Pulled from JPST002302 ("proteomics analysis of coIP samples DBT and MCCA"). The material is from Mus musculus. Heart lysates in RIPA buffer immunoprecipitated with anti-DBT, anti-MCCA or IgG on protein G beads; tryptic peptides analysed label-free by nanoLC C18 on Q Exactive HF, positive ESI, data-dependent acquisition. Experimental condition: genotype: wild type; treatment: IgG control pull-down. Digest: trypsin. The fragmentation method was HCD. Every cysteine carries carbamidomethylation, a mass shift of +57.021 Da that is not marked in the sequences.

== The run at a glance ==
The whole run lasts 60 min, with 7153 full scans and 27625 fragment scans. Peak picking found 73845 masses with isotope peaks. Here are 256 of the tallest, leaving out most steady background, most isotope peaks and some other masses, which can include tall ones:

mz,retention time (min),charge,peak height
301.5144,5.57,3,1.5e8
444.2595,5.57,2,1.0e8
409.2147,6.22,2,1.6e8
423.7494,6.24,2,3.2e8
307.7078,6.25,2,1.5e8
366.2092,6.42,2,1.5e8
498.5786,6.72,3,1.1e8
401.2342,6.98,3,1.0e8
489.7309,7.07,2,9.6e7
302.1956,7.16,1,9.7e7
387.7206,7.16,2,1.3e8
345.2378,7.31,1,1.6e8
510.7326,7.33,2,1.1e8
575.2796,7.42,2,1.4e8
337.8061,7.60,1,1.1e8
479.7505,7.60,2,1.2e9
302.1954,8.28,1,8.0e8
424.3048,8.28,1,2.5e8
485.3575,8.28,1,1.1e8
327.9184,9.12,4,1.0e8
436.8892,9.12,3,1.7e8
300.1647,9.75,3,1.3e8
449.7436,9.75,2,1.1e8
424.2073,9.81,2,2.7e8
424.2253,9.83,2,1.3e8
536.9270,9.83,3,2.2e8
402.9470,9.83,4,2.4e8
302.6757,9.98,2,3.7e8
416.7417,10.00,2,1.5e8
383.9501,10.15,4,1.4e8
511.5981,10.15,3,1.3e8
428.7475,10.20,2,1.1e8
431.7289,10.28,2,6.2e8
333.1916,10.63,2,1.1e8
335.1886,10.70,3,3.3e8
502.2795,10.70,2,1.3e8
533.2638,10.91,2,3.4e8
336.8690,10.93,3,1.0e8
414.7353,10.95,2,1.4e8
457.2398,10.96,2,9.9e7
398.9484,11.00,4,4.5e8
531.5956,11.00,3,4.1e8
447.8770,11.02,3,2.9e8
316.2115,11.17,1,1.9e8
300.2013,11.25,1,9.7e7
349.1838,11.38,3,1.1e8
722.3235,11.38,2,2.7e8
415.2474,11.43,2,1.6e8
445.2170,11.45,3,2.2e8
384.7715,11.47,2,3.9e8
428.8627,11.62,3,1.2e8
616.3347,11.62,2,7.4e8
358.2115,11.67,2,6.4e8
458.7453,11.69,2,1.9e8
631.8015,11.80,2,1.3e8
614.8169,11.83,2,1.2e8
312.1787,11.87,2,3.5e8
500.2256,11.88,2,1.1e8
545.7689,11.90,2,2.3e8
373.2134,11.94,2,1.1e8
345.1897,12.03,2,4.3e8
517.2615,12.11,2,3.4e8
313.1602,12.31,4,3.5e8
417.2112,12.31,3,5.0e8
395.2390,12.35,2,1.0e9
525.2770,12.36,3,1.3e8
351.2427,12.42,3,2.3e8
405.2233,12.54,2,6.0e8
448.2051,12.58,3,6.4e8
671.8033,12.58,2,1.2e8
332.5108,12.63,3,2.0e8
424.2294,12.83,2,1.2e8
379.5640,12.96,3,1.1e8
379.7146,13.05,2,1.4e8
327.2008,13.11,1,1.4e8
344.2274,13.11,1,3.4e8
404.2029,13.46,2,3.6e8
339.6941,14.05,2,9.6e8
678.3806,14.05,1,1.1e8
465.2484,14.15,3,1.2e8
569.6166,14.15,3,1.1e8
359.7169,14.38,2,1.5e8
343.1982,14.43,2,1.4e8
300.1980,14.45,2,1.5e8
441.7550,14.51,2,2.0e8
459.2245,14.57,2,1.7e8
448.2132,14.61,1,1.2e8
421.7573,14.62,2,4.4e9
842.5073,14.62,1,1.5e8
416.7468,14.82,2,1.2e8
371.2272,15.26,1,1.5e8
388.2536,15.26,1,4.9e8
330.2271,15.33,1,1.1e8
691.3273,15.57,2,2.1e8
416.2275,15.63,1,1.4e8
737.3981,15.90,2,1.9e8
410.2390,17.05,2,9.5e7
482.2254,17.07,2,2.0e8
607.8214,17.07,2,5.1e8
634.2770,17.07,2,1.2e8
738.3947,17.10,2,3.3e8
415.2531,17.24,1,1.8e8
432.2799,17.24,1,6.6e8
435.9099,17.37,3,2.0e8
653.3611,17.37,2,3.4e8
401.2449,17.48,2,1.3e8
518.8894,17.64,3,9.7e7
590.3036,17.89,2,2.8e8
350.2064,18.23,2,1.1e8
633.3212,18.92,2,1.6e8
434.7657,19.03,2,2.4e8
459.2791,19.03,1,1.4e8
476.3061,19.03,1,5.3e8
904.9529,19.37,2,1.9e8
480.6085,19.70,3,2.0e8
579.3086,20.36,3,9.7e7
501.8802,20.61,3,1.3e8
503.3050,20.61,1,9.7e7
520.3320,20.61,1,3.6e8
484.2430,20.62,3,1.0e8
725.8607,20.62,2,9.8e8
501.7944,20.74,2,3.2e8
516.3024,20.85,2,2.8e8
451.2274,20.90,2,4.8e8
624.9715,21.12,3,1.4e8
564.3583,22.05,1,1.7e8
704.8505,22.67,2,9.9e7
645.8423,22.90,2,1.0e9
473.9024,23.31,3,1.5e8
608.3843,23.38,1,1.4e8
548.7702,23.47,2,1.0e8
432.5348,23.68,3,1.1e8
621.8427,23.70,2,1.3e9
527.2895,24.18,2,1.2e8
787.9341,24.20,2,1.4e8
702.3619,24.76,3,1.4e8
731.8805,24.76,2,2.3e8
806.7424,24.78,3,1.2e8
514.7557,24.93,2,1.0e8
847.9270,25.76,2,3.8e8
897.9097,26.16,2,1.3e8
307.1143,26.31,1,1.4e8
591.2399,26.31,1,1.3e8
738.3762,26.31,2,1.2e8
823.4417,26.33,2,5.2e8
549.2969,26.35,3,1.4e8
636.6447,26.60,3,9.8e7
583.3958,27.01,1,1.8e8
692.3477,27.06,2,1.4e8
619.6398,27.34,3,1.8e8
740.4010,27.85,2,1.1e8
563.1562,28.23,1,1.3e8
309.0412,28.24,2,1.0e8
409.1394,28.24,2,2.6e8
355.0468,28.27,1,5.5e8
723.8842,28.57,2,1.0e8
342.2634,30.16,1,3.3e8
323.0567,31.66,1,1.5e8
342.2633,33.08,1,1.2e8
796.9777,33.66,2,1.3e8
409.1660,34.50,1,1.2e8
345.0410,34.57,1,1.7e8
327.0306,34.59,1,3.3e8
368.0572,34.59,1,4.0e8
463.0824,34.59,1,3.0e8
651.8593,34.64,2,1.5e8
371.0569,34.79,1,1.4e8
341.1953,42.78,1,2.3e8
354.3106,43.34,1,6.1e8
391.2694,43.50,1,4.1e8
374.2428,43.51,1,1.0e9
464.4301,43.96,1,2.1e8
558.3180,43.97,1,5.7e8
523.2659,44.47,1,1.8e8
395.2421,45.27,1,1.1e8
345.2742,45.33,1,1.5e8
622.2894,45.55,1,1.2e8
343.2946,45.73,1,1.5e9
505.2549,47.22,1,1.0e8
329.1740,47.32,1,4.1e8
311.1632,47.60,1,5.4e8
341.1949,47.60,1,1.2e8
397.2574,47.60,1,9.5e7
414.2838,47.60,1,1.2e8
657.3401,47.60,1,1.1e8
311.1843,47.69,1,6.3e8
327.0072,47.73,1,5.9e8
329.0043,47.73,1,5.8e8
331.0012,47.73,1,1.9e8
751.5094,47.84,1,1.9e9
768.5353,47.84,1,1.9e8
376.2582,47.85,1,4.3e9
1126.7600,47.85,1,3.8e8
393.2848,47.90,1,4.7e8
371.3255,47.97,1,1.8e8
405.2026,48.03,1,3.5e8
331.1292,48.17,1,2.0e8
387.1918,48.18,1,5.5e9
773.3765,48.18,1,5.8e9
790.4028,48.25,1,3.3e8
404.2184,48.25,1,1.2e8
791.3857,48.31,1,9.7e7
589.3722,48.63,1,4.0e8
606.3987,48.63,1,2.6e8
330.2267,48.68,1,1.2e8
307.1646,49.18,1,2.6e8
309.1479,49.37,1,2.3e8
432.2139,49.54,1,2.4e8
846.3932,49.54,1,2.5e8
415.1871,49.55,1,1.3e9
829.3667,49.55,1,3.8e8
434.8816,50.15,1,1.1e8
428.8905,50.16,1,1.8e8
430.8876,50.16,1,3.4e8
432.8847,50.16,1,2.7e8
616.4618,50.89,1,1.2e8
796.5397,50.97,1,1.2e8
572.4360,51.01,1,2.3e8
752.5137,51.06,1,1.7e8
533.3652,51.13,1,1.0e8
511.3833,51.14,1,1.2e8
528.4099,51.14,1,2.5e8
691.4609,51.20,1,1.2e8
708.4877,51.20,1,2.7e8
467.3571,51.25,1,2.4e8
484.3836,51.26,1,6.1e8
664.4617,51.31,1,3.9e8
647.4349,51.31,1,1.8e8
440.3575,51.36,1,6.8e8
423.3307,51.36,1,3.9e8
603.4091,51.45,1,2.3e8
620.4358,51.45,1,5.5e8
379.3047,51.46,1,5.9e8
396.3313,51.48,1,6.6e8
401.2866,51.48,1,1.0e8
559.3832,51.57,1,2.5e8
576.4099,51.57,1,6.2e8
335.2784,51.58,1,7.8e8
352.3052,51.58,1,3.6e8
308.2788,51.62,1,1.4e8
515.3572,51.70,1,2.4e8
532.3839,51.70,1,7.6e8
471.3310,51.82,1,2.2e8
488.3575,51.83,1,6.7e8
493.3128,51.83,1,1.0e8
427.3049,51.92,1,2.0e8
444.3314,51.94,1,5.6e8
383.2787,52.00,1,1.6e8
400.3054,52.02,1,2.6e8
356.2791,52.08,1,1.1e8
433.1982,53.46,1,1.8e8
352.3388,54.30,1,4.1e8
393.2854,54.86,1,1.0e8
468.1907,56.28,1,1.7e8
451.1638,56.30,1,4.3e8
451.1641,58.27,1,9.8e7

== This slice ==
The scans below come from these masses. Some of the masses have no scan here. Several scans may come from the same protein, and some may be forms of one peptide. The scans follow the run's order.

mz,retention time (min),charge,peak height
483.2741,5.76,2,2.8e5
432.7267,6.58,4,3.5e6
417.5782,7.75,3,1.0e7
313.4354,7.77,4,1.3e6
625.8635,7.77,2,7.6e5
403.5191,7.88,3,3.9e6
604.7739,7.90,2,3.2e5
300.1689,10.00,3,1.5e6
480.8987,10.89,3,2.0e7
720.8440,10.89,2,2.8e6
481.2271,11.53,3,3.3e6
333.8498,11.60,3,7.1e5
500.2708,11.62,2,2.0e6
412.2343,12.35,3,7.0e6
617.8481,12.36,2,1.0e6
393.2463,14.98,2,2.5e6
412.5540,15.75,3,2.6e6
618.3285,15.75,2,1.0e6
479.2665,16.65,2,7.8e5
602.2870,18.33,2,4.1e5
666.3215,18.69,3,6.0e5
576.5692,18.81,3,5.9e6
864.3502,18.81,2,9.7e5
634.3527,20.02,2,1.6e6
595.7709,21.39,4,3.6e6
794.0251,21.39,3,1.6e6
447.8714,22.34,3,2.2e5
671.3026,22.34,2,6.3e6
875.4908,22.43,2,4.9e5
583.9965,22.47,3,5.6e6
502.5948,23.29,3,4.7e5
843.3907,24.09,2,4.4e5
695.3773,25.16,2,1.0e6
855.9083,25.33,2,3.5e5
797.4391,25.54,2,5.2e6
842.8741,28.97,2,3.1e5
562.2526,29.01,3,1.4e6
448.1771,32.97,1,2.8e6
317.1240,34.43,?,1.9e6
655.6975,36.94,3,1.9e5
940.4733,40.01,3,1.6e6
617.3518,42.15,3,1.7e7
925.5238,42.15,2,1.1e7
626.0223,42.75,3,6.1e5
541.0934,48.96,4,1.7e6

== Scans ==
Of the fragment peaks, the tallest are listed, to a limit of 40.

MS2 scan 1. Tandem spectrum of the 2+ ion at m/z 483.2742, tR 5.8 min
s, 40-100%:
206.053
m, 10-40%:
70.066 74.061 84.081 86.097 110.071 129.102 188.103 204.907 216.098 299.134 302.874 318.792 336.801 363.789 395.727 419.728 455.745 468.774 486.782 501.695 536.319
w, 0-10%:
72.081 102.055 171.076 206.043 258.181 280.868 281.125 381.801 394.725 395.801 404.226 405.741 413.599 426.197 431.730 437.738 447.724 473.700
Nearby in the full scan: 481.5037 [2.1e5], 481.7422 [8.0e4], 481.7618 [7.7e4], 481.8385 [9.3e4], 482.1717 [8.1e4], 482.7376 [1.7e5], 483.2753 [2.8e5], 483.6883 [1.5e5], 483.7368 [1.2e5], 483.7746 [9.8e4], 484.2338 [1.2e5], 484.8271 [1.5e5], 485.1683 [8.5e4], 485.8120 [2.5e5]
ID: no reliable match

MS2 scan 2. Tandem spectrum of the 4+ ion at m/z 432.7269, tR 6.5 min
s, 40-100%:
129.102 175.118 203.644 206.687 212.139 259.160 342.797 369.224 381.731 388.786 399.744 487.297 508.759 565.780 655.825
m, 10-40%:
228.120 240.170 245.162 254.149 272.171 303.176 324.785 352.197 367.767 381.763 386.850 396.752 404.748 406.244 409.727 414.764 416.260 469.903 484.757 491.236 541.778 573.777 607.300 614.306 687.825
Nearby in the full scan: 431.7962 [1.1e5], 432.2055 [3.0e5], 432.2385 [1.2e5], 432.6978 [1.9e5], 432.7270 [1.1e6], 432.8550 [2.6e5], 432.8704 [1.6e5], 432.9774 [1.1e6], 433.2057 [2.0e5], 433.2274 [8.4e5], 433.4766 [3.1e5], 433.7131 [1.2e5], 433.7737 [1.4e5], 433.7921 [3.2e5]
ID: KKPPM[+15.9949]NSMR[+28.0313]GGMPPR
Probability: 65%
Competing matches: KKPP[+15.9949]MNSMR[+28.0313]GGMPPR (prob. 15%); something unlisted (prob. 20%)
What each peak is under the best match: 175.118 [y1], 272.171 [y2], 369.224 [y3], 614.306 [y6], 508.759 [y9(2+)], 565.780 [y10(2+)], 687.825 [y12(2+)], 491.236 [y13(3+)], 129.102 [b2(2+)], 352.197 [y3-NH3], 655.825 [y12-CH4SO(2+)], 240.170 [b2-NH3]

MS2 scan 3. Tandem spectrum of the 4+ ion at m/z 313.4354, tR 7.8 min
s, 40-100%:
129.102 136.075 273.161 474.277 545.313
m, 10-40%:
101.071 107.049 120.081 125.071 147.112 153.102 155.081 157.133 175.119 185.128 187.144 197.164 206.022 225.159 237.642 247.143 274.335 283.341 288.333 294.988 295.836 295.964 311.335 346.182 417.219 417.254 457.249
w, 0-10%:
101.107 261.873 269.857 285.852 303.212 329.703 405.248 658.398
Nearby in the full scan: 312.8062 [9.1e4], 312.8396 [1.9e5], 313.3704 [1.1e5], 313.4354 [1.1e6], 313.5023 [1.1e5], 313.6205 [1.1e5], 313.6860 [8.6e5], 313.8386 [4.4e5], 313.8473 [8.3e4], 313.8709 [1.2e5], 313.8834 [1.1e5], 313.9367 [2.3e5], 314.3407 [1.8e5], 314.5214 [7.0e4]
ID: KIYSTLAGNRK
Probability: 99%
What each peak is: 147.112 [y1], 303.212 [y2], 417.254 [y3], 474.277 [y4], 237.642 [y4(2+)], 545.313 [y5], 273.161 [y5(2+)], 658.398 [y6], 329.703 [y6(2+)], 405.248 [b3], 129.102 [y1-H2O], 457.249 [y4-NH3], 225.159 [b2-NH3], 101.107 [a1], 157.133 [int. LA-CO], 185.128 [int. LA], 136.075 [Imm-Y]

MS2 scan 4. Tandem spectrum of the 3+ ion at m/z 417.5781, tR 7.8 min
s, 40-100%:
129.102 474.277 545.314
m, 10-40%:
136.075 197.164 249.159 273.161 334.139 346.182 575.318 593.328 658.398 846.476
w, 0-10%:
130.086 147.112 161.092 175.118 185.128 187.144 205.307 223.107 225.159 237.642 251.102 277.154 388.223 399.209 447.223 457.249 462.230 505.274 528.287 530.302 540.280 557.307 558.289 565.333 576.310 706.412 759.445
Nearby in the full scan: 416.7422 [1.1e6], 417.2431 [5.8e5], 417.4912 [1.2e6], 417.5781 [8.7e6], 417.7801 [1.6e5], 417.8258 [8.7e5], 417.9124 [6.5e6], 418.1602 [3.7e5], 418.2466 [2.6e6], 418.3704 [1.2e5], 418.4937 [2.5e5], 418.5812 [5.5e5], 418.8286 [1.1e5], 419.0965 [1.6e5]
The same neutral mass as scan 3, at another charge and at about the same time. Recurring here: scan 3's y1, y4, y4(2+), y5, y5(2+) and y6.
ID: KIYSTLAGNRK
Probability: 99%
What each peak is: 147.112 [y1], 474.277 [y4], 237.642 [y4(2+)], 545.314 [y5], 273.161 [y5(2+)], 658.398 [y6], 759.445 [y7], 846.476 [y8], 505.274 [y9(2+)], 593.328 [b5], 706.412 [b6], 129.102 [y1-H2O], 130.086 [y1-NH3], 457.249 [y4-NH3], 528.287 [y5-NH3], 225.159 [b2-NH3], 388.223 [b3-NH3], 575.318 [b5-H2O], 565.333 [a5], 185.128 [int. LA], 223.107 [int. YS-CO], 249.159 [int. IY-CO], 251.102 [int. YS], 277.154 [int. IY], 399.209 [int. AGNR], 136.075 [Imm-Y]

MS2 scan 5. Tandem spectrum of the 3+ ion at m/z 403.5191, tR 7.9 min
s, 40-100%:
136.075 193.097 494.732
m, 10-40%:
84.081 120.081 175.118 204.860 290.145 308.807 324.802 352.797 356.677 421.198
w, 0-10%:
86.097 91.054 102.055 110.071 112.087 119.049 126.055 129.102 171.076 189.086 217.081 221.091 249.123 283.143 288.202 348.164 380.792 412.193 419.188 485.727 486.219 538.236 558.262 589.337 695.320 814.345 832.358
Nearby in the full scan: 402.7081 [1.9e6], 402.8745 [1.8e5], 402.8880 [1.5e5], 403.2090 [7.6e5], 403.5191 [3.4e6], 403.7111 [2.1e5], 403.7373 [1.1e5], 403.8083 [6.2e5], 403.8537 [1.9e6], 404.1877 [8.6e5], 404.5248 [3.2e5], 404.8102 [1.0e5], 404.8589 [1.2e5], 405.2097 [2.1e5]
ID: GYFEHREDR
Probability: 99%
What each peak is: 175.118 [y1], 290.145 [y2], 419.188 [y3], 356.677 [y5(2+)], 421.198 [y6(2+)], 494.732 [y7(2+)], 221.091 [b2], 558.262 [y4-NH3], 695.320 [y5-NH3], 348.164 [y5-NH3(2+)], 412.193 [y6-H2O(2+)], 485.727 [y7-H2O(2+)], 486.219 [y7-NH3(2+)], 193.097 [a2], 538.236 [int. HRED], 102.055 [Imm-E], 110.071 [Imm-H], 112.087 [Imm-R-NH3], 120.081 [Imm-F], 136.075 [Imm-Y]

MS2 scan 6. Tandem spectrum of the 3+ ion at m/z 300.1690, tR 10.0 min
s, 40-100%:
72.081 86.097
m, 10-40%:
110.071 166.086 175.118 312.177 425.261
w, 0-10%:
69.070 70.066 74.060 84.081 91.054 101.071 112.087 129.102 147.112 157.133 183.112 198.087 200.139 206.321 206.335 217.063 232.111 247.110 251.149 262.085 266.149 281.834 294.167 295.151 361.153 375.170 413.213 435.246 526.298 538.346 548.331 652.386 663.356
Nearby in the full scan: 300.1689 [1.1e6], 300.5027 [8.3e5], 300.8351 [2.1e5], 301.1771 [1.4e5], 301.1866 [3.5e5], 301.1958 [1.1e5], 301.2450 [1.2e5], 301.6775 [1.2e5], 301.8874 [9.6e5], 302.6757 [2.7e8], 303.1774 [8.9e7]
ID: VM[+15.9949]NILHR
Probability: 99%
What each peak is: 175.118 [y1], 312.177 [y2], 425.261 [y3], 538.346 [y4], 652.386 [y5], 247.110 [b2], 361.153 [b3], 295.151 [y2-NH3], 183.112 [b2-CH4SO], 294.167 [precursor-H2O(3+)], 251.149 [int. LH], 262.085 [int. M[+15.9949]N], 375.170 [int. M[+15.9949]NI], 72.081 [Imm-V], 86.097 [Imm-L/I], 110.071 [Imm-H], 112.087 [Imm-R-NH3]

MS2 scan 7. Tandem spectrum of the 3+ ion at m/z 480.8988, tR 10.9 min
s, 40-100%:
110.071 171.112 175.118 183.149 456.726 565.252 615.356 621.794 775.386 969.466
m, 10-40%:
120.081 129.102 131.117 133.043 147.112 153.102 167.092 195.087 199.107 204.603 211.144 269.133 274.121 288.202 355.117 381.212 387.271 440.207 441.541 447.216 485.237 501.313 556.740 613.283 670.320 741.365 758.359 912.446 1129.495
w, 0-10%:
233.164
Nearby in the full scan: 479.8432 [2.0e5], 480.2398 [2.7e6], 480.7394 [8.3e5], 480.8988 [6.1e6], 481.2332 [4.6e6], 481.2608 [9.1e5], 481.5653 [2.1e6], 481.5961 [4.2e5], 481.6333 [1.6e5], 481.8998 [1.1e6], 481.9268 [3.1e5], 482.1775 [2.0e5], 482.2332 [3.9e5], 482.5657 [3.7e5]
ID: TPLCGHCNNVIR
Probability: 99%
What each peak is: 175.118 [y1], 288.202 [y2], 387.271 [y3], 501.313 [y4], 615.356 [y5], 775.386 [y6], 912.446 [y7], 456.726 [y7(2+)], 969.466 [y8], 485.237 [y8(2+)], 1129.495 [y9], 565.252 [y9(2+)], 621.794 [y10(2+)], 670.320 [y11(2+)], 447.216 [y11(3+)], 199.107 [b2], 758.359 [y6-NH3], 556.740 [y9-NH3(2+)], 613.283 [y10-NH3(2+)], 171.112 [a2], 167.092 [int. GH-CO], 183.149 [int. PL-CO], 195.087 [int. GH], 211.144 [int. PL], 274.121 [int. LC], 355.117 [int. CGH], 110.071 [Imm-H], 133.043 [Imm-C(cam)]

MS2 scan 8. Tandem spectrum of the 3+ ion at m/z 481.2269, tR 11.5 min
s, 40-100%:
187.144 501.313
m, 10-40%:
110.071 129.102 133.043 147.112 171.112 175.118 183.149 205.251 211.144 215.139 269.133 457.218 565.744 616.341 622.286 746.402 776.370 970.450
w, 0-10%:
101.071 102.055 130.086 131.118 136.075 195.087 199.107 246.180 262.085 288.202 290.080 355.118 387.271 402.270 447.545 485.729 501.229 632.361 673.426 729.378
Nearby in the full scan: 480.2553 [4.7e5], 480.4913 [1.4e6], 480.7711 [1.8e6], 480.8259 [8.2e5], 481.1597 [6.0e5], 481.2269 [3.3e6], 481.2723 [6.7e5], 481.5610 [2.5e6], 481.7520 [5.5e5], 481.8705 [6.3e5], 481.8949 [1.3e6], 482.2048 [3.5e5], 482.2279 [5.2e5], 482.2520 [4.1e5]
Relative to scan 7, the neutral mass is about 0.98 Da heavier. The peaks in common include scan 7's b2, y1, y2, y3 and y4. Moved by the same mass, divided by the ion's charge: scan 7's y5 to 616.341, y6 to 776.370, y7(2+) to 457.218, y8 to 970.450, y8(2+) to 485.729.
ID: TPLCGHCN[+0.9840]NVIR
Probability: 95%
What each peak is: 175.118 [y1], 288.202 [y2], 387.271 [y3], 501.313 [y4], 616.341 [y5], 776.370 [y6], 457.218 [y7(2+)], 970.450 [y8], 485.729 [y8(2+)], 565.744 [y9(2+)], 622.286 [y10(2+)], 447.545 [y11(3+)], 199.107 [b2], 171.112 [a2], 183.149 [int. PL-CO], 195.087 [int. GH], 211.144 [int. PL], 355.118 [int. CGH], 110.071 [Imm-H], 133.043 [Imm-C(cam)]

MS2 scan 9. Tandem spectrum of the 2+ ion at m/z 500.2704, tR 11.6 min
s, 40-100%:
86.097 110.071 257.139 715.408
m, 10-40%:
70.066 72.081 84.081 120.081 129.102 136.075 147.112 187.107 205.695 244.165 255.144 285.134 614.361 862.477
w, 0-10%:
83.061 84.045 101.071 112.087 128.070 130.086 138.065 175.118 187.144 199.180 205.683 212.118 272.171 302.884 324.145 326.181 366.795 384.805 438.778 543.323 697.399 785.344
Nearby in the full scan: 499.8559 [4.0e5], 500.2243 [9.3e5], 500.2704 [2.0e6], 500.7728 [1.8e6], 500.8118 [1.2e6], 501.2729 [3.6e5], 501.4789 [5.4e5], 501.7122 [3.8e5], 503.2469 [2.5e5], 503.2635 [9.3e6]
ID: HFTASLAPR
Probability: 99%
What each peak is: 175.118 [y1], 272.171 [y2], 543.323 [y5], 614.361 [y6], 715.408 [y7], 862.477 [y8], 285.134 [b2], 255.144 [y2-NH3], 326.181 [y3-NH3], 697.399 [y7-H2O], 257.139 [a2], 70.066 [Imm-P], 86.097 [Imm-L/I], 110.071 [Imm-H], 112.087 [Imm-R-NH3], 120.081 [Imm-F]

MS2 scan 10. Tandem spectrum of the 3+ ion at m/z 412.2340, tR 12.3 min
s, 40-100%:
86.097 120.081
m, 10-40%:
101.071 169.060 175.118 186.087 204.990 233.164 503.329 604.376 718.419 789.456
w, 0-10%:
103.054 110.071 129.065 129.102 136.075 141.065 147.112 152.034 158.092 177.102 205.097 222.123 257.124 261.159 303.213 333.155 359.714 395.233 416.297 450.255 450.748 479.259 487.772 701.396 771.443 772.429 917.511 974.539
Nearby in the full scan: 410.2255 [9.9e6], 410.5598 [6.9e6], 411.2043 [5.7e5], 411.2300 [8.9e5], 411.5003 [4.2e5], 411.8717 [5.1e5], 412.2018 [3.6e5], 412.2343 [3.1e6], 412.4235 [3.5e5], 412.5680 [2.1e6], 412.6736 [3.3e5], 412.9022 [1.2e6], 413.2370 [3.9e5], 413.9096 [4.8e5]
ID: IFGQANTSLKR
Probability: 99%
What each peak is: 175.118 [y1], 303.213 [y2], 416.297 [y3], 503.329 [y4], 604.376 [y5], 718.419 [y6], 359.714 [y6(2+)], 789.456 [y7], 395.233 [y7(2+)], 917.511 [y8], 974.539 [y9], 487.772 [y9(2+)], 261.159 [b2], 158.092 [y1-NH3], 701.396 [y6-NH3], 771.443 [y7-H2O], 772.429 [y7-NH3], 450.255 [y8-H2O(2+)], 450.748 [y8-NH3(2+)], 479.259 [y9-NH3(2+)], 233.164 [a2], 177.102 [int. FG-CO], 186.087 [int. GQ], 205.097 [int. FG], 257.124 [int. GQA], 333.155 [int. FGQ], 86.097 [Imm-L/I], 101.071 [Imm-Q], 120.081 [Imm-F]

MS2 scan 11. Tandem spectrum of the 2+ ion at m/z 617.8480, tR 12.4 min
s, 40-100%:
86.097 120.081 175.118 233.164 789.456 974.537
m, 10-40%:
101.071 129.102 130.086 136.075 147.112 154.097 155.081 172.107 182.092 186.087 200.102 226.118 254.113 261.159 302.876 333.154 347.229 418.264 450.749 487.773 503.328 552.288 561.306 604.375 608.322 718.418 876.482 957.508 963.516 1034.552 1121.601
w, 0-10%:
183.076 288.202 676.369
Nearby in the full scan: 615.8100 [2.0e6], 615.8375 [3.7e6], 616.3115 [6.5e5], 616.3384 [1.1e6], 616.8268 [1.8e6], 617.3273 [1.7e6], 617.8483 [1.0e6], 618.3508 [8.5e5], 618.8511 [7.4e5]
Same neutral mass as scan 10, in a different charge state and at about the same time. The peaks in common include that scan's b2, y1, y4, y5, y6, y7, y9 and y9(2+).
ID: IFGQANTSLKR
Probability: 99%
What each peak is: 175.118 [y1], 503.328 [y4], 604.375 [y5], 718.418 [y6], 789.456 [y7], 974.537 [y9], 487.773 [y9(2+)], 1121.601 [y10], 561.306 [y10(2+)], 261.159 [b2], 450.749 [y8-NH3(2+)], 957.508 [y9-NH3], 233.164 [a2], 172.107 [int. QA-CO], 186.087 [int. GQ], 200.102 [int. QA], 333.154 [int. FGQ], 86.097 [Imm-L/I], 101.071 [Imm-Q], 120.081 [Imm-F]

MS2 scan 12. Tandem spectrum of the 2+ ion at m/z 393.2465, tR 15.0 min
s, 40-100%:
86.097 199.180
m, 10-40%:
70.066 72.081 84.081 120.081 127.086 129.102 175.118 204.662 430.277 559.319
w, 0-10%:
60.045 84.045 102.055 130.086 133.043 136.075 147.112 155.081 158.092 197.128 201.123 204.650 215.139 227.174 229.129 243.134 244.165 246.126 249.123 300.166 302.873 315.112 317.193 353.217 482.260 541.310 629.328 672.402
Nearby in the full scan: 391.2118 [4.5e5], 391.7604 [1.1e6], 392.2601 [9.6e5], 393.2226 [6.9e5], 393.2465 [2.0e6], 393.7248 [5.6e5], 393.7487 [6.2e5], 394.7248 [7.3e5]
ID: LIQ[+0.9840]IAAR
Probability: 99%
What each peak is: 175.118 [y1], 317.193 [y3], 430.277 [y4], 559.319 [y5], 672.402 [y6], 227.174 [b2], 158.092 [y1-NH3], 229.129 [y2-NH3], 300.166 [y3-NH3], 199.180 [a2], 215.139 [int. IQ[+0.9840]-CO], 243.134 [int. IQ[+0.9840]], 86.097 [Imm-L/I]

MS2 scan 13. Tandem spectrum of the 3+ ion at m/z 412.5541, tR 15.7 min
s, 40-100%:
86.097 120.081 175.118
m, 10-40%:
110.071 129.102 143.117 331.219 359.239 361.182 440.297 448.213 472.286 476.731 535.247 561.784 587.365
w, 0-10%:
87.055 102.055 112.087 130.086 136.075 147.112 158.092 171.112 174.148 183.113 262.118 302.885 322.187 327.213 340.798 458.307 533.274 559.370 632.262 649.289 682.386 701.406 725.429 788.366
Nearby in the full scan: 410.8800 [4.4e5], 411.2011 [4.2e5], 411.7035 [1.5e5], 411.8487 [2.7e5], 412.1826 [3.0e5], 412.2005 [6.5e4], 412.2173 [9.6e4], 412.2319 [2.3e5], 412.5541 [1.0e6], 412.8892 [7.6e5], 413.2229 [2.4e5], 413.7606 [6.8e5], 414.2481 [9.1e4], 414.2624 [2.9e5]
ID: RIGLFNSSADR
Probability: 99%
What each peak is: 175.118 [y1], 361.182 [y3], 448.213 [y4], 535.247 [y5], 649.289 [y6], 327.213 [b3], 440.297 [b4], 587.365 [b5], 701.406 [b6], 158.092 [y1-NH3], 632.262 [y6-NH3], 559.370 [a5], 143.117 [int. IG-CO], 171.112 [int. IG], 262.118 [int. FN], 86.097 [Imm-L/I], 87.055 [Imm-N], 112.087 [Imm-R-NH3], 120.081 [Imm-F]

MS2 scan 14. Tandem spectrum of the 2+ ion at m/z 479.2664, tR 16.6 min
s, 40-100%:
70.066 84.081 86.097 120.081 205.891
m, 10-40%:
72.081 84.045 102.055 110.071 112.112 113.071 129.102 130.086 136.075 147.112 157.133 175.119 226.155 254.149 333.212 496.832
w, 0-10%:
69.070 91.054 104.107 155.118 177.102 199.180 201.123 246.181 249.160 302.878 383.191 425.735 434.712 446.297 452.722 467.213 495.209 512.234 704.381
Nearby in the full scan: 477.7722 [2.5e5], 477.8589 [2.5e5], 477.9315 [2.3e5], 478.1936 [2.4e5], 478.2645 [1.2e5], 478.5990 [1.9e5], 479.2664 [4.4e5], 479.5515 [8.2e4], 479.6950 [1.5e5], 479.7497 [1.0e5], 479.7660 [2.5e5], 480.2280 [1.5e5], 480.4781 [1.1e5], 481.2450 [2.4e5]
ID: [+26.0157]-INEEISVK
Probability: 90%
What each peak is: 147.112 [y1], 246.181 [y2], 333.212 [y3], 446.297 [y4], 704.381 [y6], 254.149 [b2], 383.191 [b3], 512.234 [b4], 129.102 [y1-H2O], 130.086 [y1-NH3], 495.209 [b4-NH3], 112.112 [a1], 226.155 [a2], 201.123 [int. IS], 72.081 [Imm-V], 84.045 [Imm-E-H2O], 84.081 [Imm-K-NH3], 86.097 [Imm-L/I], 102.055 [Imm-E]

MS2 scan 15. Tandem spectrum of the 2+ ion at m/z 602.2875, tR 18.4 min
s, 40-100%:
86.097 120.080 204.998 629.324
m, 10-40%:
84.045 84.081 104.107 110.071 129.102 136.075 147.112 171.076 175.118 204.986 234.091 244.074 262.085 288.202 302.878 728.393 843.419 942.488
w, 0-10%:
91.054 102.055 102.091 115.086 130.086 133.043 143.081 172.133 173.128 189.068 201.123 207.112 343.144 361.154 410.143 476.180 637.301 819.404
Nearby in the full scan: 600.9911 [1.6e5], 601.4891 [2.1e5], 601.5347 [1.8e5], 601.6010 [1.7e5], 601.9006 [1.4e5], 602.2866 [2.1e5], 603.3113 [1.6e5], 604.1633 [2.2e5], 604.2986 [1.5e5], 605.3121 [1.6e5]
ID: CTVDVPEDLR
Probability: 99%
What each peak is: 175.118 [y1], 288.202 [y2], 629.324 [y5], 728.393 [y6], 843.419 [y7], 942.488 [y8], 262.085 [b2], 361.154 [b3], 476.180 [b4], 244.074 [b2-H2O], 343.144 [b3-H2O], 133.043 [a1], 234.091 [a2], 84.045 [Imm-E-H2O], 86.097 [Imm-L/I], 102.055 [Imm-E]

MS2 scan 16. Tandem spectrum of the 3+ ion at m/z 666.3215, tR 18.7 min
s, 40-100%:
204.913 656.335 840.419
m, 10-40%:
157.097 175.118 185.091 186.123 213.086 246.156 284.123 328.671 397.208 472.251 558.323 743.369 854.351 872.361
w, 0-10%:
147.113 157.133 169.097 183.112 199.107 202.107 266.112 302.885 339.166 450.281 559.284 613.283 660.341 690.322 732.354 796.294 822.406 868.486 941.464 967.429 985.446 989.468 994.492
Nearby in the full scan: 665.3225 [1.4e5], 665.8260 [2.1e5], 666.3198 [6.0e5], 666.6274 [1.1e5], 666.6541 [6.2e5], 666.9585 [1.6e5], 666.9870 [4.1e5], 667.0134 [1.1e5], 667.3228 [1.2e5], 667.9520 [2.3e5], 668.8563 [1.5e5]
ID: DPALDTN[+0.9840]GSLATPSPSPEAR
Probability: 90%
What each peak is: 175.118 [y1], 246.156 [y2], 472.251 [y4], 559.284 [y5], 656.335 [y6], 328.671 [y6(2+)], 743.369 [y7], 840.419 [y8], 941.464 [y9], 213.086 [b2], 284.123 [b3], 397.208 [b4], 613.283 [b6], 872.361 [b9], 985.446 [b10], 822.406 [y8-H2O], 994.492 [y10-H2O], 266.112 [b3-H2O], 854.351 [b9-H2O], 967.429 [b10-H2O], 185.091 [a2], 169.097 [int. PA], 199.107 [int. TP]

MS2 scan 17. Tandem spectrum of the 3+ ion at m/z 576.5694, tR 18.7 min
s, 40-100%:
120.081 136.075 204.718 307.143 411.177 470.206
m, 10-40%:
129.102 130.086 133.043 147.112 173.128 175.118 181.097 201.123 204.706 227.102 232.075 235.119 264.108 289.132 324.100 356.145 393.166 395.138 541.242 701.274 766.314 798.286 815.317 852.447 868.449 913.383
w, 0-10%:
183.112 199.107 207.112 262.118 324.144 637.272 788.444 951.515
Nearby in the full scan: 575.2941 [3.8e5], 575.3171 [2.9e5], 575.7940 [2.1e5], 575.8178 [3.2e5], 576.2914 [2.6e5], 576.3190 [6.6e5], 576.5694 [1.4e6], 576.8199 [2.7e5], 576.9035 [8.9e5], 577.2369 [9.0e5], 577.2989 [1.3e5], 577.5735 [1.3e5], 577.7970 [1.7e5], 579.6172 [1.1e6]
ID: SWHPEEFNCAYCK
Probability: 99%
What each peak is: 147.112 [y1], 307.143 [y2], 470.206 [y3], 541.242 [y4], 701.274 [y5], 815.317 [y6], 411.177 [b3], 637.272 [b5], 766.314 [b6], 913.383 [b7], 129.102 [y1-H2O], 130.086 [y1-NH3], 289.132 [y2-H2O], 798.286 [y6-NH3], 393.166 [b3-H2O], 199.107 [int. PE-CO], 227.102 [int. PE], 232.075 [int. CA], 235.119 [int. HP], 262.118 [int. FN], 324.100 [int. YC], 324.144 [int. WH], 356.145 [int. PEE], 395.138 [int. CAY], 120.081 [Imm-F], 133.043 [Imm-C(cam)], 136.075 [Imm-Y]

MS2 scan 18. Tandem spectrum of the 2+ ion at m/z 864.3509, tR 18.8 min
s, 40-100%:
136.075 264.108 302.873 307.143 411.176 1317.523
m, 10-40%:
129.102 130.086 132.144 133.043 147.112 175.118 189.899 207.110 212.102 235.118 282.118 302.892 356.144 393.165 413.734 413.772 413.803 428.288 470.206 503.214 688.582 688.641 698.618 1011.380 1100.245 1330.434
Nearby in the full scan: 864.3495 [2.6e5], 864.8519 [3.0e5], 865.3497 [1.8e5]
Same neutral mass as scan 17, in a different charge state and at about the same time. Recurring here: scan 17's b3, y1, y2 and y3.
ID: SWHPEEFNCAYCK
Probability: 90%
What each peak is: 147.112 [y1], 307.143 [y2], 470.206 [y3], 1317.523 [y10], 411.176 [b3], 129.102 [y1-H2O], 130.086 [y1-NH3], 393.165 [b3-H2O], 235.118 [int. HP], 356.144 [int. PEE], 503.214 [int. PEEF], 133.043 [Imm-C(cam)], 136.075 [Imm-Y]

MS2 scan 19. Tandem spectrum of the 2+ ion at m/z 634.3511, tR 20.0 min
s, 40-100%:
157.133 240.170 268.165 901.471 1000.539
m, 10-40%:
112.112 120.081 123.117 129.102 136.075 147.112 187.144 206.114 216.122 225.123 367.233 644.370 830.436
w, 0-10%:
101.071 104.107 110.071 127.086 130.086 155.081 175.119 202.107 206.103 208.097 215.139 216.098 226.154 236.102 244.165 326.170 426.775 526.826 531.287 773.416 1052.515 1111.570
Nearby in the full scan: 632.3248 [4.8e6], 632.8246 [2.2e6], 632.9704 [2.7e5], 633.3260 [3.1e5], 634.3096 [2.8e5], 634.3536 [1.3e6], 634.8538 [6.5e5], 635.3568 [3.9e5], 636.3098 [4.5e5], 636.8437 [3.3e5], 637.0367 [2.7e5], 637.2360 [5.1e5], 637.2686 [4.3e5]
ID: [+26.0157]-LQVAGEITTGPR
Probability: 85%
Competing matches: something unlisted (prob. 15%)
What each peak is: 175.119 [y1], 531.287 [y5], 644.370 [y6], 773.416 [y7], 830.436 [y8], 901.471 [y9], 1000.539 [y10], 268.165 [b2], 367.233 [b3], 1111.570 [y11-NH3], 112.112 [a1], 240.170 [a2], 127.086 [int. GP-CO], 155.081 [int. GP], 187.144 [int. IT-CO], 215.139 [int. IT], 101.071 [Imm-Q]

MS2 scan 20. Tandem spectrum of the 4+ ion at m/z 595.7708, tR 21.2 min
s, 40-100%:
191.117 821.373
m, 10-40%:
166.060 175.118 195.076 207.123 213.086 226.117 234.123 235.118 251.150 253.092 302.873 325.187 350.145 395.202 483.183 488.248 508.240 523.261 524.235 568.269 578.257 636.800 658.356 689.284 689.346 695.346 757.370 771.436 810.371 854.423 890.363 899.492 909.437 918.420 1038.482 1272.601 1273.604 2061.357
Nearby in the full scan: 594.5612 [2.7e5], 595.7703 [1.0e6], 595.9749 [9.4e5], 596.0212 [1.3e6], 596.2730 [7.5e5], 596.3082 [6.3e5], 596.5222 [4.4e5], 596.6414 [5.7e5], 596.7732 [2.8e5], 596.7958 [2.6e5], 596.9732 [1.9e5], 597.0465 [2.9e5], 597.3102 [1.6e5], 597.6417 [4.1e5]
ID: AFPDHFTYEPHEVDATQGYR
Probability: 90%
What each peak is: 175.118 [y1], 395.202 [y3], 523.261 [y4], 695.346 [y6], 810.371 [y7], 909.437 [y8], 1038.482 [y9], 1272.601 [y11], 636.800 [y11(2+)], 524.235 [b13(3+)], 191.117 [a2], 350.145 [int. PDH], 578.257 [int. PHEVD], 1273.604 [y11 iso1]
Probable co-eluting peptide: APQVYVLPPPAEEM[+15.9949]TK (3+), giving 658.356 [b6], 771.436 [b7], 821.373 [y7], 918.420 [y8]

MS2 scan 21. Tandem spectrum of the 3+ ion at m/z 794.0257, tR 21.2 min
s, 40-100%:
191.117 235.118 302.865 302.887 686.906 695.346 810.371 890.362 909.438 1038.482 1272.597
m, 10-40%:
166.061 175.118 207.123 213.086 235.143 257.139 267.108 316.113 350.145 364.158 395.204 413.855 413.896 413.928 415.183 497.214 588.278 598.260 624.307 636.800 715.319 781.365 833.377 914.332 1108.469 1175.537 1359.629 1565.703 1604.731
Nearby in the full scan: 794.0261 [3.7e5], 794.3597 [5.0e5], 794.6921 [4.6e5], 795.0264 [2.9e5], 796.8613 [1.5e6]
Same neutral mass as scan 20, in a different charge state and at about the same time. Recurring here: scan 20's y1, y3, y6, y7, y8, y9, y11 and y11(2+).
ID: AFPDHFTYEPHEVDATQGYR
Probability: 99%
What each peak is: 175.118 [y1], 395.204 [y3], 624.307 [y5], 695.346 [y6], 810.371 [y7], 909.438 [y8], 1038.482 [y9], 1175.537 [y10], 588.278 [y10(2+)], 1272.597 [y11], 636.800 [y11(2+)], 833.377 [y14(2+)], 715.319 [b6], 1108.469 [b9], 191.117 [a2], 207.123 [int. PH-CO], 213.086 [int. PD], 235.118 [int. PH], 267.108 [int. HE], 350.145 [int. PDH], 364.158 [int. EPH], 415.183 [int. EVDA], 497.214 [int. FPDH], 598.260 [int. PDHFT]

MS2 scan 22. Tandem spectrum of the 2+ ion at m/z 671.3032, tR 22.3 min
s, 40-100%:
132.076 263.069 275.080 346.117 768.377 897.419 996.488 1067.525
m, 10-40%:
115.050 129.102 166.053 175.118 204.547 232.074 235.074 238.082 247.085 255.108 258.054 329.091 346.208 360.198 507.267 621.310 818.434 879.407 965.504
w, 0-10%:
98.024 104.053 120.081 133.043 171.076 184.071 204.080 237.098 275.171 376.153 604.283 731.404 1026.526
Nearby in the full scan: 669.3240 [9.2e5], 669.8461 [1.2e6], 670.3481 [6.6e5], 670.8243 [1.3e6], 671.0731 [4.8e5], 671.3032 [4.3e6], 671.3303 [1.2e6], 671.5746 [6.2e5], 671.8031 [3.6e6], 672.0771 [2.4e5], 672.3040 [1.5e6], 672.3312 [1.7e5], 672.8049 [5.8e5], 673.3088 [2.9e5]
ID: NCAVEFNFGQR
Probability: 99%
What each peak is: 175.118 [y1], 360.198 [y3], 507.267 [y4], 621.310 [y5], 768.377 [y6], 897.419 [y7], 996.488 [y8], 1067.525 [y9], 275.080 [b2], 346.117 [b3], 604.283 [y5-NH3], 879.407 [y7-H2O], 258.054 [b2-NH3], 329.091 [b3-NH3], 247.085 [a2], 204.080 [int. CA-CO], 232.074 [int. CA], 120.081 [Imm-F], 133.043 [Imm-C(cam)]

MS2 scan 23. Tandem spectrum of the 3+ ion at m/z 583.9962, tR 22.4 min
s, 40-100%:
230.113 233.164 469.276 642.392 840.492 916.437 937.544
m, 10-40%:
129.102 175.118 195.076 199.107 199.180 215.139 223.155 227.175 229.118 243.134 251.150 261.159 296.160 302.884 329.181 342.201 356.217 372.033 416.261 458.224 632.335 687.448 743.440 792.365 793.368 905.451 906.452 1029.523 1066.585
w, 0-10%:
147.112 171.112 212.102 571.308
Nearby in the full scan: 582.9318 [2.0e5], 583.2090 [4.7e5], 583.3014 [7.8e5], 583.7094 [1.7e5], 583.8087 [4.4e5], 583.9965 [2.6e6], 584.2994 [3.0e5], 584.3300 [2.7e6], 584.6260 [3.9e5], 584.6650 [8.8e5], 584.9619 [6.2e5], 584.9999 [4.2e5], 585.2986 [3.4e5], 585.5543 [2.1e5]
ID: TQVELLEPPTPELKR
Probability: 99%
What each peak is: 175.118 [y1], 642.392 [y5], 743.440 [y6], 840.492 [y7], 937.544 [y8], 469.276 [y8(2+)], 1066.585 [y9], 230.113 [b2], 329.181 [b3], 458.224 [b4], 571.308 [b5], 212.102 [b2-H2O], 171.112 [int. PT-CO], 199.107 [int. PT], 199.180 [int. LL-CO], 215.139 [int. EL-CO], 227.175 [int. LL], 229.118 [int. VE], 243.134 [int. EL], 296.160 [int. PPT], 342.201 [int. VEL], 356.217 [int. ELL]
Probable co-eluting peptide: FLICTDVAAR (2+), giving 261.159 [b2], 416.261 [y4], 632.335 [y6], 792.365 [y7], 905.451 [y8]

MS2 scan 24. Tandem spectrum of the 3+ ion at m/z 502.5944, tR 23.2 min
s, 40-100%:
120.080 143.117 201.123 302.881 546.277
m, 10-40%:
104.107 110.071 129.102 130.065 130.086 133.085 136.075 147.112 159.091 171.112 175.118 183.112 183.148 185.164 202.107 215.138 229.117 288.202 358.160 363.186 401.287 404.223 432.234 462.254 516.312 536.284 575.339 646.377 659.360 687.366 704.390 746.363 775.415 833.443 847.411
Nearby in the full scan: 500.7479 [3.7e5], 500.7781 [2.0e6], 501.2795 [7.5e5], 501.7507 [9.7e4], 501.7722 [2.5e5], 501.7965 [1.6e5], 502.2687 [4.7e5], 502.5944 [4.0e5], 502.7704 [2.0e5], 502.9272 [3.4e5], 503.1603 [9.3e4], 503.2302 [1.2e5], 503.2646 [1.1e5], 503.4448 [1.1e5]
ID: RQFNLTDDDLLR
Probability: 99%
What each peak is: 175.118 [y1], 288.202 [y2], 401.287 [y3], 516.312 [y4], 746.363 [y6], 847.411 [y7], 432.234 [b3], 546.277 [b4], 659.360 [b5], 120.080 [Imm-F]

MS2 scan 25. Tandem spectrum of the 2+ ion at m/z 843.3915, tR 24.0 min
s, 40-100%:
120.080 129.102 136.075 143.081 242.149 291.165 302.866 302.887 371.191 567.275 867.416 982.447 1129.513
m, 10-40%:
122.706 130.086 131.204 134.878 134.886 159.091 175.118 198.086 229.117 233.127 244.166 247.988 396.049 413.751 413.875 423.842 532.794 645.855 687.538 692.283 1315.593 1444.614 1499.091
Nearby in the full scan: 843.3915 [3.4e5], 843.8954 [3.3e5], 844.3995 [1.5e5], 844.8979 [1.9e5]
ID: AAVEWFDGKDFQ[+0.9840]GSK
Probability: 98%
What each peak is: 291.165 [y3], 567.275 [y5], 867.416 [y8], 982.447 [y9], 1129.513 [y10], 1315.593 [y11], 143.081 [b2], 242.149 [b3], 371.191 [b4], 129.102 [y1-H2O], 130.086 [y1-NH3], 229.117 [int. VE], 120.080 [Imm-F], 159.091 [Imm-W]

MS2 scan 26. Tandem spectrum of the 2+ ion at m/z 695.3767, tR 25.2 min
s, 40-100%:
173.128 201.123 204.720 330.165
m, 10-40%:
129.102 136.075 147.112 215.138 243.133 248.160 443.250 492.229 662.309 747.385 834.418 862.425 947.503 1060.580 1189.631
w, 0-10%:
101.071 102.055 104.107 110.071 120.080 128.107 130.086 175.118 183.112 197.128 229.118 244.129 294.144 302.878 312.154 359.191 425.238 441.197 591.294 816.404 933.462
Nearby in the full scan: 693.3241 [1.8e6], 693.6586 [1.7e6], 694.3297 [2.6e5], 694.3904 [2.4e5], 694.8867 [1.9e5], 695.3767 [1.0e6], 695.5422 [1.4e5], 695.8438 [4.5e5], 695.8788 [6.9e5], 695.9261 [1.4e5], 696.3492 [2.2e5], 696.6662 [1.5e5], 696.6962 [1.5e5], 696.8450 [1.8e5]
ID: TVELLSGVVDQ[+0.9840]TK
Probability: 98%
What each peak is: 147.112 [y1], 248.160 [y2], 492.229 [y4], 591.294 [y5], 747.385 [y7], 834.418 [y8], 947.503 [y9], 1060.580 [y10], 1189.631 [y11], 201.123 [b2], 330.165 [b3], 443.250 [b4], 129.102 [y1-H2O], 130.086 [y1-NH3], 359.191 [y3-H2O], 816.404 [y8-H2O], 183.112 [b2-H2O], 312.154 [b3-H2O], 425.238 [b4-H2O], 173.128 [a2], 215.138 [int. EL-CO], 229.118 [int. VE], 243.133 [int. EL], 244.129 [int. SGV], 102.055 [Imm-E]

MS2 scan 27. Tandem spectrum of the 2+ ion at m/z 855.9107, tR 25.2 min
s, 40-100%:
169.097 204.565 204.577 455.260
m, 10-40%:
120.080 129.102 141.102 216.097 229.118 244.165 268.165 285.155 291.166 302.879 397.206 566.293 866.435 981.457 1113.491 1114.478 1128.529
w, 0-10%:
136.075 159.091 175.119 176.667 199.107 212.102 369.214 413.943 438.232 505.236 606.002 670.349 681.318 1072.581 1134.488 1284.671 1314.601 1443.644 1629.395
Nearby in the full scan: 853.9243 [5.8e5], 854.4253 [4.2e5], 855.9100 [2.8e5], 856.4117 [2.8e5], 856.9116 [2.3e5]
ID: [+26.0157]-AAVEWFDGKDFQGSK
Probability: 85%
Competing matches: something unlisted (prob. 15%)
What each peak is: 291.166 [y3], 566.293 [y5], 681.318 [y6], 866.435 [y8], 981.457 [y9], 1128.529 [y10], 1314.601 [y11], 1443.644 [y12], 169.097 [b2], 268.165 [b3], 397.206 [b4], 129.102 [y1-H2O], 141.102 [a2], 369.214 [a4], 229.118 [int. VE], 120.080 [Imm-F], 159.091 [Imm-W]

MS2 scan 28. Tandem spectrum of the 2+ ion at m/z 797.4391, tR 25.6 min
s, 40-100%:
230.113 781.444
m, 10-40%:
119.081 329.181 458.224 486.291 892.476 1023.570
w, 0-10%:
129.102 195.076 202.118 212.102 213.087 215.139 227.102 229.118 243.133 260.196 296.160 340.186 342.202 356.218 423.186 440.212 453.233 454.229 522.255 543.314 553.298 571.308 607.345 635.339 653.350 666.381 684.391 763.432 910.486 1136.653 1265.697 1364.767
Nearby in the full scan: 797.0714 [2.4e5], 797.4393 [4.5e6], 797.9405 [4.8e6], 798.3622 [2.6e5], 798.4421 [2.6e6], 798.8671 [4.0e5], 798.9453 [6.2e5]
Compared with scan 23, this peptide measures about 156.10 Da lighter. Shared peaks include scan 23's b2, b3, b4 and b5. Moved by the same mass: that scan's y5 to 486.291 (y4 here), y8 to 781.444 (y7 here).
ID: TQVELLEPPTPELK
Probability: 99%
What each peak is: 260.196 [y2], 486.291 [y4], 781.444 [y7], 1023.570 [y9], 1136.653 [y10], 1265.697 [y11], 1364.767 [y12], 230.113 [b2], 329.181 [b3], 458.224 [b4], 571.308 [b5], 684.391 [b6], 910.486 [b8], 129.102 [y1-H2O], 763.432 [y7-H2O], 212.102 [b2-H2O], 213.087 [b2-NH3], 440.212 [b4-H2O], 553.298 [b5-H2O], 666.381 [b6-H2O], 892.476 [b8-H2O], 202.118 [a2], 543.314 [a5], 215.139 [int. EL-CO], 227.102 [int. EP], 229.118 [int. VE], 243.133 [int. EL], 296.160 [int. PPT], 340.186 [int. LEP], 342.202 [int. VEL], 356.218 [int. ELL], 522.255 [int. PPTPE], 635.339 [int. PPTPEL]

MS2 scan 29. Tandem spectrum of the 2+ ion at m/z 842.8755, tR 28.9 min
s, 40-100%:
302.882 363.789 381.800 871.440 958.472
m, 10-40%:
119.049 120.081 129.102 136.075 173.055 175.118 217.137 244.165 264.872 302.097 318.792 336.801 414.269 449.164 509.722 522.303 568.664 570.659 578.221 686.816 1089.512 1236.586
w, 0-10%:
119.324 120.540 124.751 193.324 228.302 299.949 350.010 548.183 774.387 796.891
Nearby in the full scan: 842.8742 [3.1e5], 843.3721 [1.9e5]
ID: N[+0.9840]GEFFMSPHDFVTR
Probability: 98%
What each peak is: 175.118 [y1], 522.303 [y4], 774.387 [y6], 871.440 [y7], 958.472 [y8], 1089.512 [y9], 1236.586 [y10], 173.055 [b2], 302.097 [b3], 449.164 [b4], 578.221 [b5-H2O], 120.081 [Imm-F]

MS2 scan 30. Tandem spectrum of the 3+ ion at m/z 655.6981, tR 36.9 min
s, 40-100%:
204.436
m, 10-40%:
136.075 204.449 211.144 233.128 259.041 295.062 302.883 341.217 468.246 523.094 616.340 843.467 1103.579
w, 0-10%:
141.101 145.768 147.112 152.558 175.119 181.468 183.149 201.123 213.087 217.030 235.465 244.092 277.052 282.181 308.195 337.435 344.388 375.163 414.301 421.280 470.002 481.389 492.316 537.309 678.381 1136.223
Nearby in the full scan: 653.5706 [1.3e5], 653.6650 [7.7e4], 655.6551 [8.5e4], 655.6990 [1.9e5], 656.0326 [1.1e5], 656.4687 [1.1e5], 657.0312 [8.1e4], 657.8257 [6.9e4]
ID: [+26.0157]-IAPLAEGALPYNLAELQR
Probability: 85%
Competing matches: something unlisted (prob. 15%)
What each peak is: 175.119 [y1], 616.340 [y5], 843.467 [y7], 1103.579 [y9], 211.144 [b2], 308.195 [b3], 421.280 [b4], 492.316 [b5], 678.381 [b7], 183.149 [a2], 282.181 [int. APL], 375.163 [int. PYN], 468.246 [int. PLAEG], 136.075 [Imm-Y]

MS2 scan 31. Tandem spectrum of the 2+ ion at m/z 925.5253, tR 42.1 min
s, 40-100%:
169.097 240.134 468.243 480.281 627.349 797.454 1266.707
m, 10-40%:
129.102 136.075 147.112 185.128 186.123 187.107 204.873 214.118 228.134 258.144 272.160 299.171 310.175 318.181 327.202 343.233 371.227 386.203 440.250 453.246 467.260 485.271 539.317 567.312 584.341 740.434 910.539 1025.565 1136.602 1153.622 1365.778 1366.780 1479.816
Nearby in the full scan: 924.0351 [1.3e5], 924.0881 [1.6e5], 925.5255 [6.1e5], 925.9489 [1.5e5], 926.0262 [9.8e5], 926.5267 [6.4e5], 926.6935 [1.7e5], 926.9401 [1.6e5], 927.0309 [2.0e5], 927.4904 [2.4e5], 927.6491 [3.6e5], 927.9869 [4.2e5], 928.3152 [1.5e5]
ID: VSALNVLQDLGLFGLYK
Probability: 99%
What each peak is: 147.112 [y1], 310.175 [y2], 480.281 [y4], 627.349 [y5], 740.434 [y6], 797.454 [y7], 910.539 [y8], 1025.565 [y9], 1153.622 [y10], 1266.707 [y11], 1365.778 [y12], 1479.816 [y13], 187.107 [b2], 258.144 [b3], 371.227 [b4], 485.271 [b5], 584.341 [b6], 129.102 [y1-H2O], 1136.602 [y10-NH3], 169.097 [b2-H2O], 240.134 [b3-H2O], 467.260 [b5-H2O], 468.243 [b5-NH3], 567.312 [b6-NH3], 343.233 [a4], 185.128 [int. AL], 186.123 [int. NV-CO], 214.118 [int. NV], 228.134 [int. LN], 272.160 [int. SAL], 299.171 [int. ALN], 318.181 [int. GLF], 327.202 [int. LNV], 386.203 [int. SALN], 136.075 [Imm-Y], 1366.780 [y12 iso1]

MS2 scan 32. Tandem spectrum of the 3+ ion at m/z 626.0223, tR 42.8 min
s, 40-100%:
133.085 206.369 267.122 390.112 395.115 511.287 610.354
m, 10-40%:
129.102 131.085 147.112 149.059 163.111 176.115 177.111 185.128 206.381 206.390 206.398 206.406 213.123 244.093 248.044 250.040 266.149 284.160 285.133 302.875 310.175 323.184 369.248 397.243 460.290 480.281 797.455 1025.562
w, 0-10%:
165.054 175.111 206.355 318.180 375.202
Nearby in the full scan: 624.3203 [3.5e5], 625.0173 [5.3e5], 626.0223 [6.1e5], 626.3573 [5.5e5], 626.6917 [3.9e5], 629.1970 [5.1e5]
Compared with scan 31, the neutral mass is about 26.01 Da heavier. The peaks in common include scan 31's y1, y2, y4, y7 and y9. Shifted by that mass: that scan's b2 to 213.123, b3 to 284.160, b4 to 397.243, b5 to 511.287, b6 to 610.354.
ID: [+26.0157]-VSALNVLQDLGLFGLYK
Probability: 90%
What each peak is: 147.112 [y1], 310.175 [y2], 480.281 [y4], 797.455 [y7], 1025.562 [y9], 213.123 [b2], 284.160 [b3], 397.243 [b4], 511.287 [b5], 610.354 [b6], 129.102 [y1-H2O], 266.149 [b3-H2O], 185.128 [a2], 369.248 [a4], 318.180 [int. GLF], 375.202 [int. GLFG]

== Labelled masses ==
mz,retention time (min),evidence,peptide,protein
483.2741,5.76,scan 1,unlabelled,-
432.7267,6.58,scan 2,KKPPM[+15.9949]NSMR[+28.0313]GGMPPR (uncertain),"Ewsr1, if the peptide is right"
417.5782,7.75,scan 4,KIYSTLAGNRK,Slc25a13
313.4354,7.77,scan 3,KIYSTLAGNRK,Slc25a13
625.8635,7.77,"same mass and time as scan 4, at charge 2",KIYSTLAGNRK,Slc25a13
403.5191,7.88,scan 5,GYFEHREDR,Hnrnpul1
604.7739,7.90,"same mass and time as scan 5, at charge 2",GYFEHREDR,Hnrnpul1
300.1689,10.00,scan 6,VM[+15.9949]NILHR,Ndufs1
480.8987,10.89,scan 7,TPLCGHCNNVIR,Ldb3
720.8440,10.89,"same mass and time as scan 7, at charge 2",TPLCGHCNNVIR,Ldb3
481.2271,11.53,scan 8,TPLCGHCN[+0.9840]NVIR,Ldb3
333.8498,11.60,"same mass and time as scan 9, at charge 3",HFTASLAPR,Klhl22
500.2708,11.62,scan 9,HFTASLAPR,Klhl22
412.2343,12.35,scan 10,IFGQANTSLKR,Acsl1
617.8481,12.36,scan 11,IFGQANTSLKR,Acsl1
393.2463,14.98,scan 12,LIQ[+0.9840]IAAR,Hnrnpul1
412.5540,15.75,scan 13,RIGLFNSSADR,Gys1
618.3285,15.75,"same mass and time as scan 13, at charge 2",RIGLFNSSADR,Gys1
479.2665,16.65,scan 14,[+26.0157]-INEEISVK,Hnrnpul1
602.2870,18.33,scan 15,CTVDVPEDLR,Fxr1
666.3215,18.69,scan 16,DPALDTN[+0.9840]GSLATPSPSPEAR,Ldb3
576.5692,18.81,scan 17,SWHPEEFNCAYCK,Ldb3
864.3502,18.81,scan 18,SWHPEEFNCAYCK,Ldb3
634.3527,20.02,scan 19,[+26.0157]-LQVAGEITTGPR,Slc25a12 (or a close relative)
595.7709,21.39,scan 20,AFPDHFTYEPHEVDATQGYR,Gys1
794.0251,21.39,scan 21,AFPDHFTYEPHEVDATQGYR,Gys1
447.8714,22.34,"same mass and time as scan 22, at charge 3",NCAVEFNFGQR,Hnrnpul1
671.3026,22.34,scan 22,NCAVEFNFGQR,Hnrnpul1
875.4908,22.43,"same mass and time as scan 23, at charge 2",TQVELLEPPTPELKR,Gys1
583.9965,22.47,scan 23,TQVELLEPPTPELKR,Gys1
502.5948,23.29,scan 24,RQFNLTDDDLLR,Gbe1
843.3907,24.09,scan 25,AAVEWFDGKDFQ[+0.9840]GSK,Ewsr1
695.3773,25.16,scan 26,TVELLSGVVDQ[+0.9840]TK,Slc25a13
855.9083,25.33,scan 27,[+26.0157]-AAVEWFDGKDFQGSK,Ewsr1
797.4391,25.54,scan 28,TQVELLEPPTPELK,Gys1
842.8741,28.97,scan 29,N[+0.9840]GEFFMSPHDFVTR,Slc25a13
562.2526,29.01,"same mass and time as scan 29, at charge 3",N[+0.9840]GEFFMSPHDFVTR,Slc25a13
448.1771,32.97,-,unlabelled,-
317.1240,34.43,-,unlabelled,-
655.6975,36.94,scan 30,[+26.0157]-IAPLAEGALPYNLAELQR,Slc25a12
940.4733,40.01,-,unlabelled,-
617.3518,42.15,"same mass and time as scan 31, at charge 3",VSALNVLQDLGLFGLYK,Slc25a12
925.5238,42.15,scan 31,VSALNVLQDLGLFGLYK,Slc25a12
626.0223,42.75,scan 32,[+26.0157]-VSALNVLQDLGLFGLYK,Slc25a12
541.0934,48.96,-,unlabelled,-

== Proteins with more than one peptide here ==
- Scans 3, 4, 26 and 29: 3 peptides of Electrogenic aspartate/glutamate antiporter SLC25A13, mitochondrial (Slc25a13, Q9QXX4). These scans cover residues 30-43, 57-69 and 235-245 of its 676 residues.
- Scans 5, 12, 14 and 22: 4 peptides of Heterogeneous nuclear ribonucleoprotein U-like protein 1 (Hnrnpul1, Q8VDM6). These scans cover residues 183-191, 264-271, 377-387 and 492-498 of its 859 residues.
- Scans 7, 8, 16, 17 and 18: 3 peptides of LIM domain-binding protein 3 (Ldb3, Q9JKS4). These scans cover residues 108-127, 544-555 and 565-577 of its 723 residues.
- Scans 13, 20, 21, 23 and 28: 4 peptides of Glycogen [starch] synthase, muscle (Gys1, Q9Z1E4). These scans cover residues 75-89, 462-472 and 616-635 of its 738 residues.
- Scans 19, 30, 31 and 32: 3 peptides of Electrogenic aspartate/glutamate antiporter SLC25A12, mitochondrial (Slc25a12, Q8BH59). These scans cover residues 292-309 and 454-482 of its 677 residues. 1 of the peptides could also come from a close relative.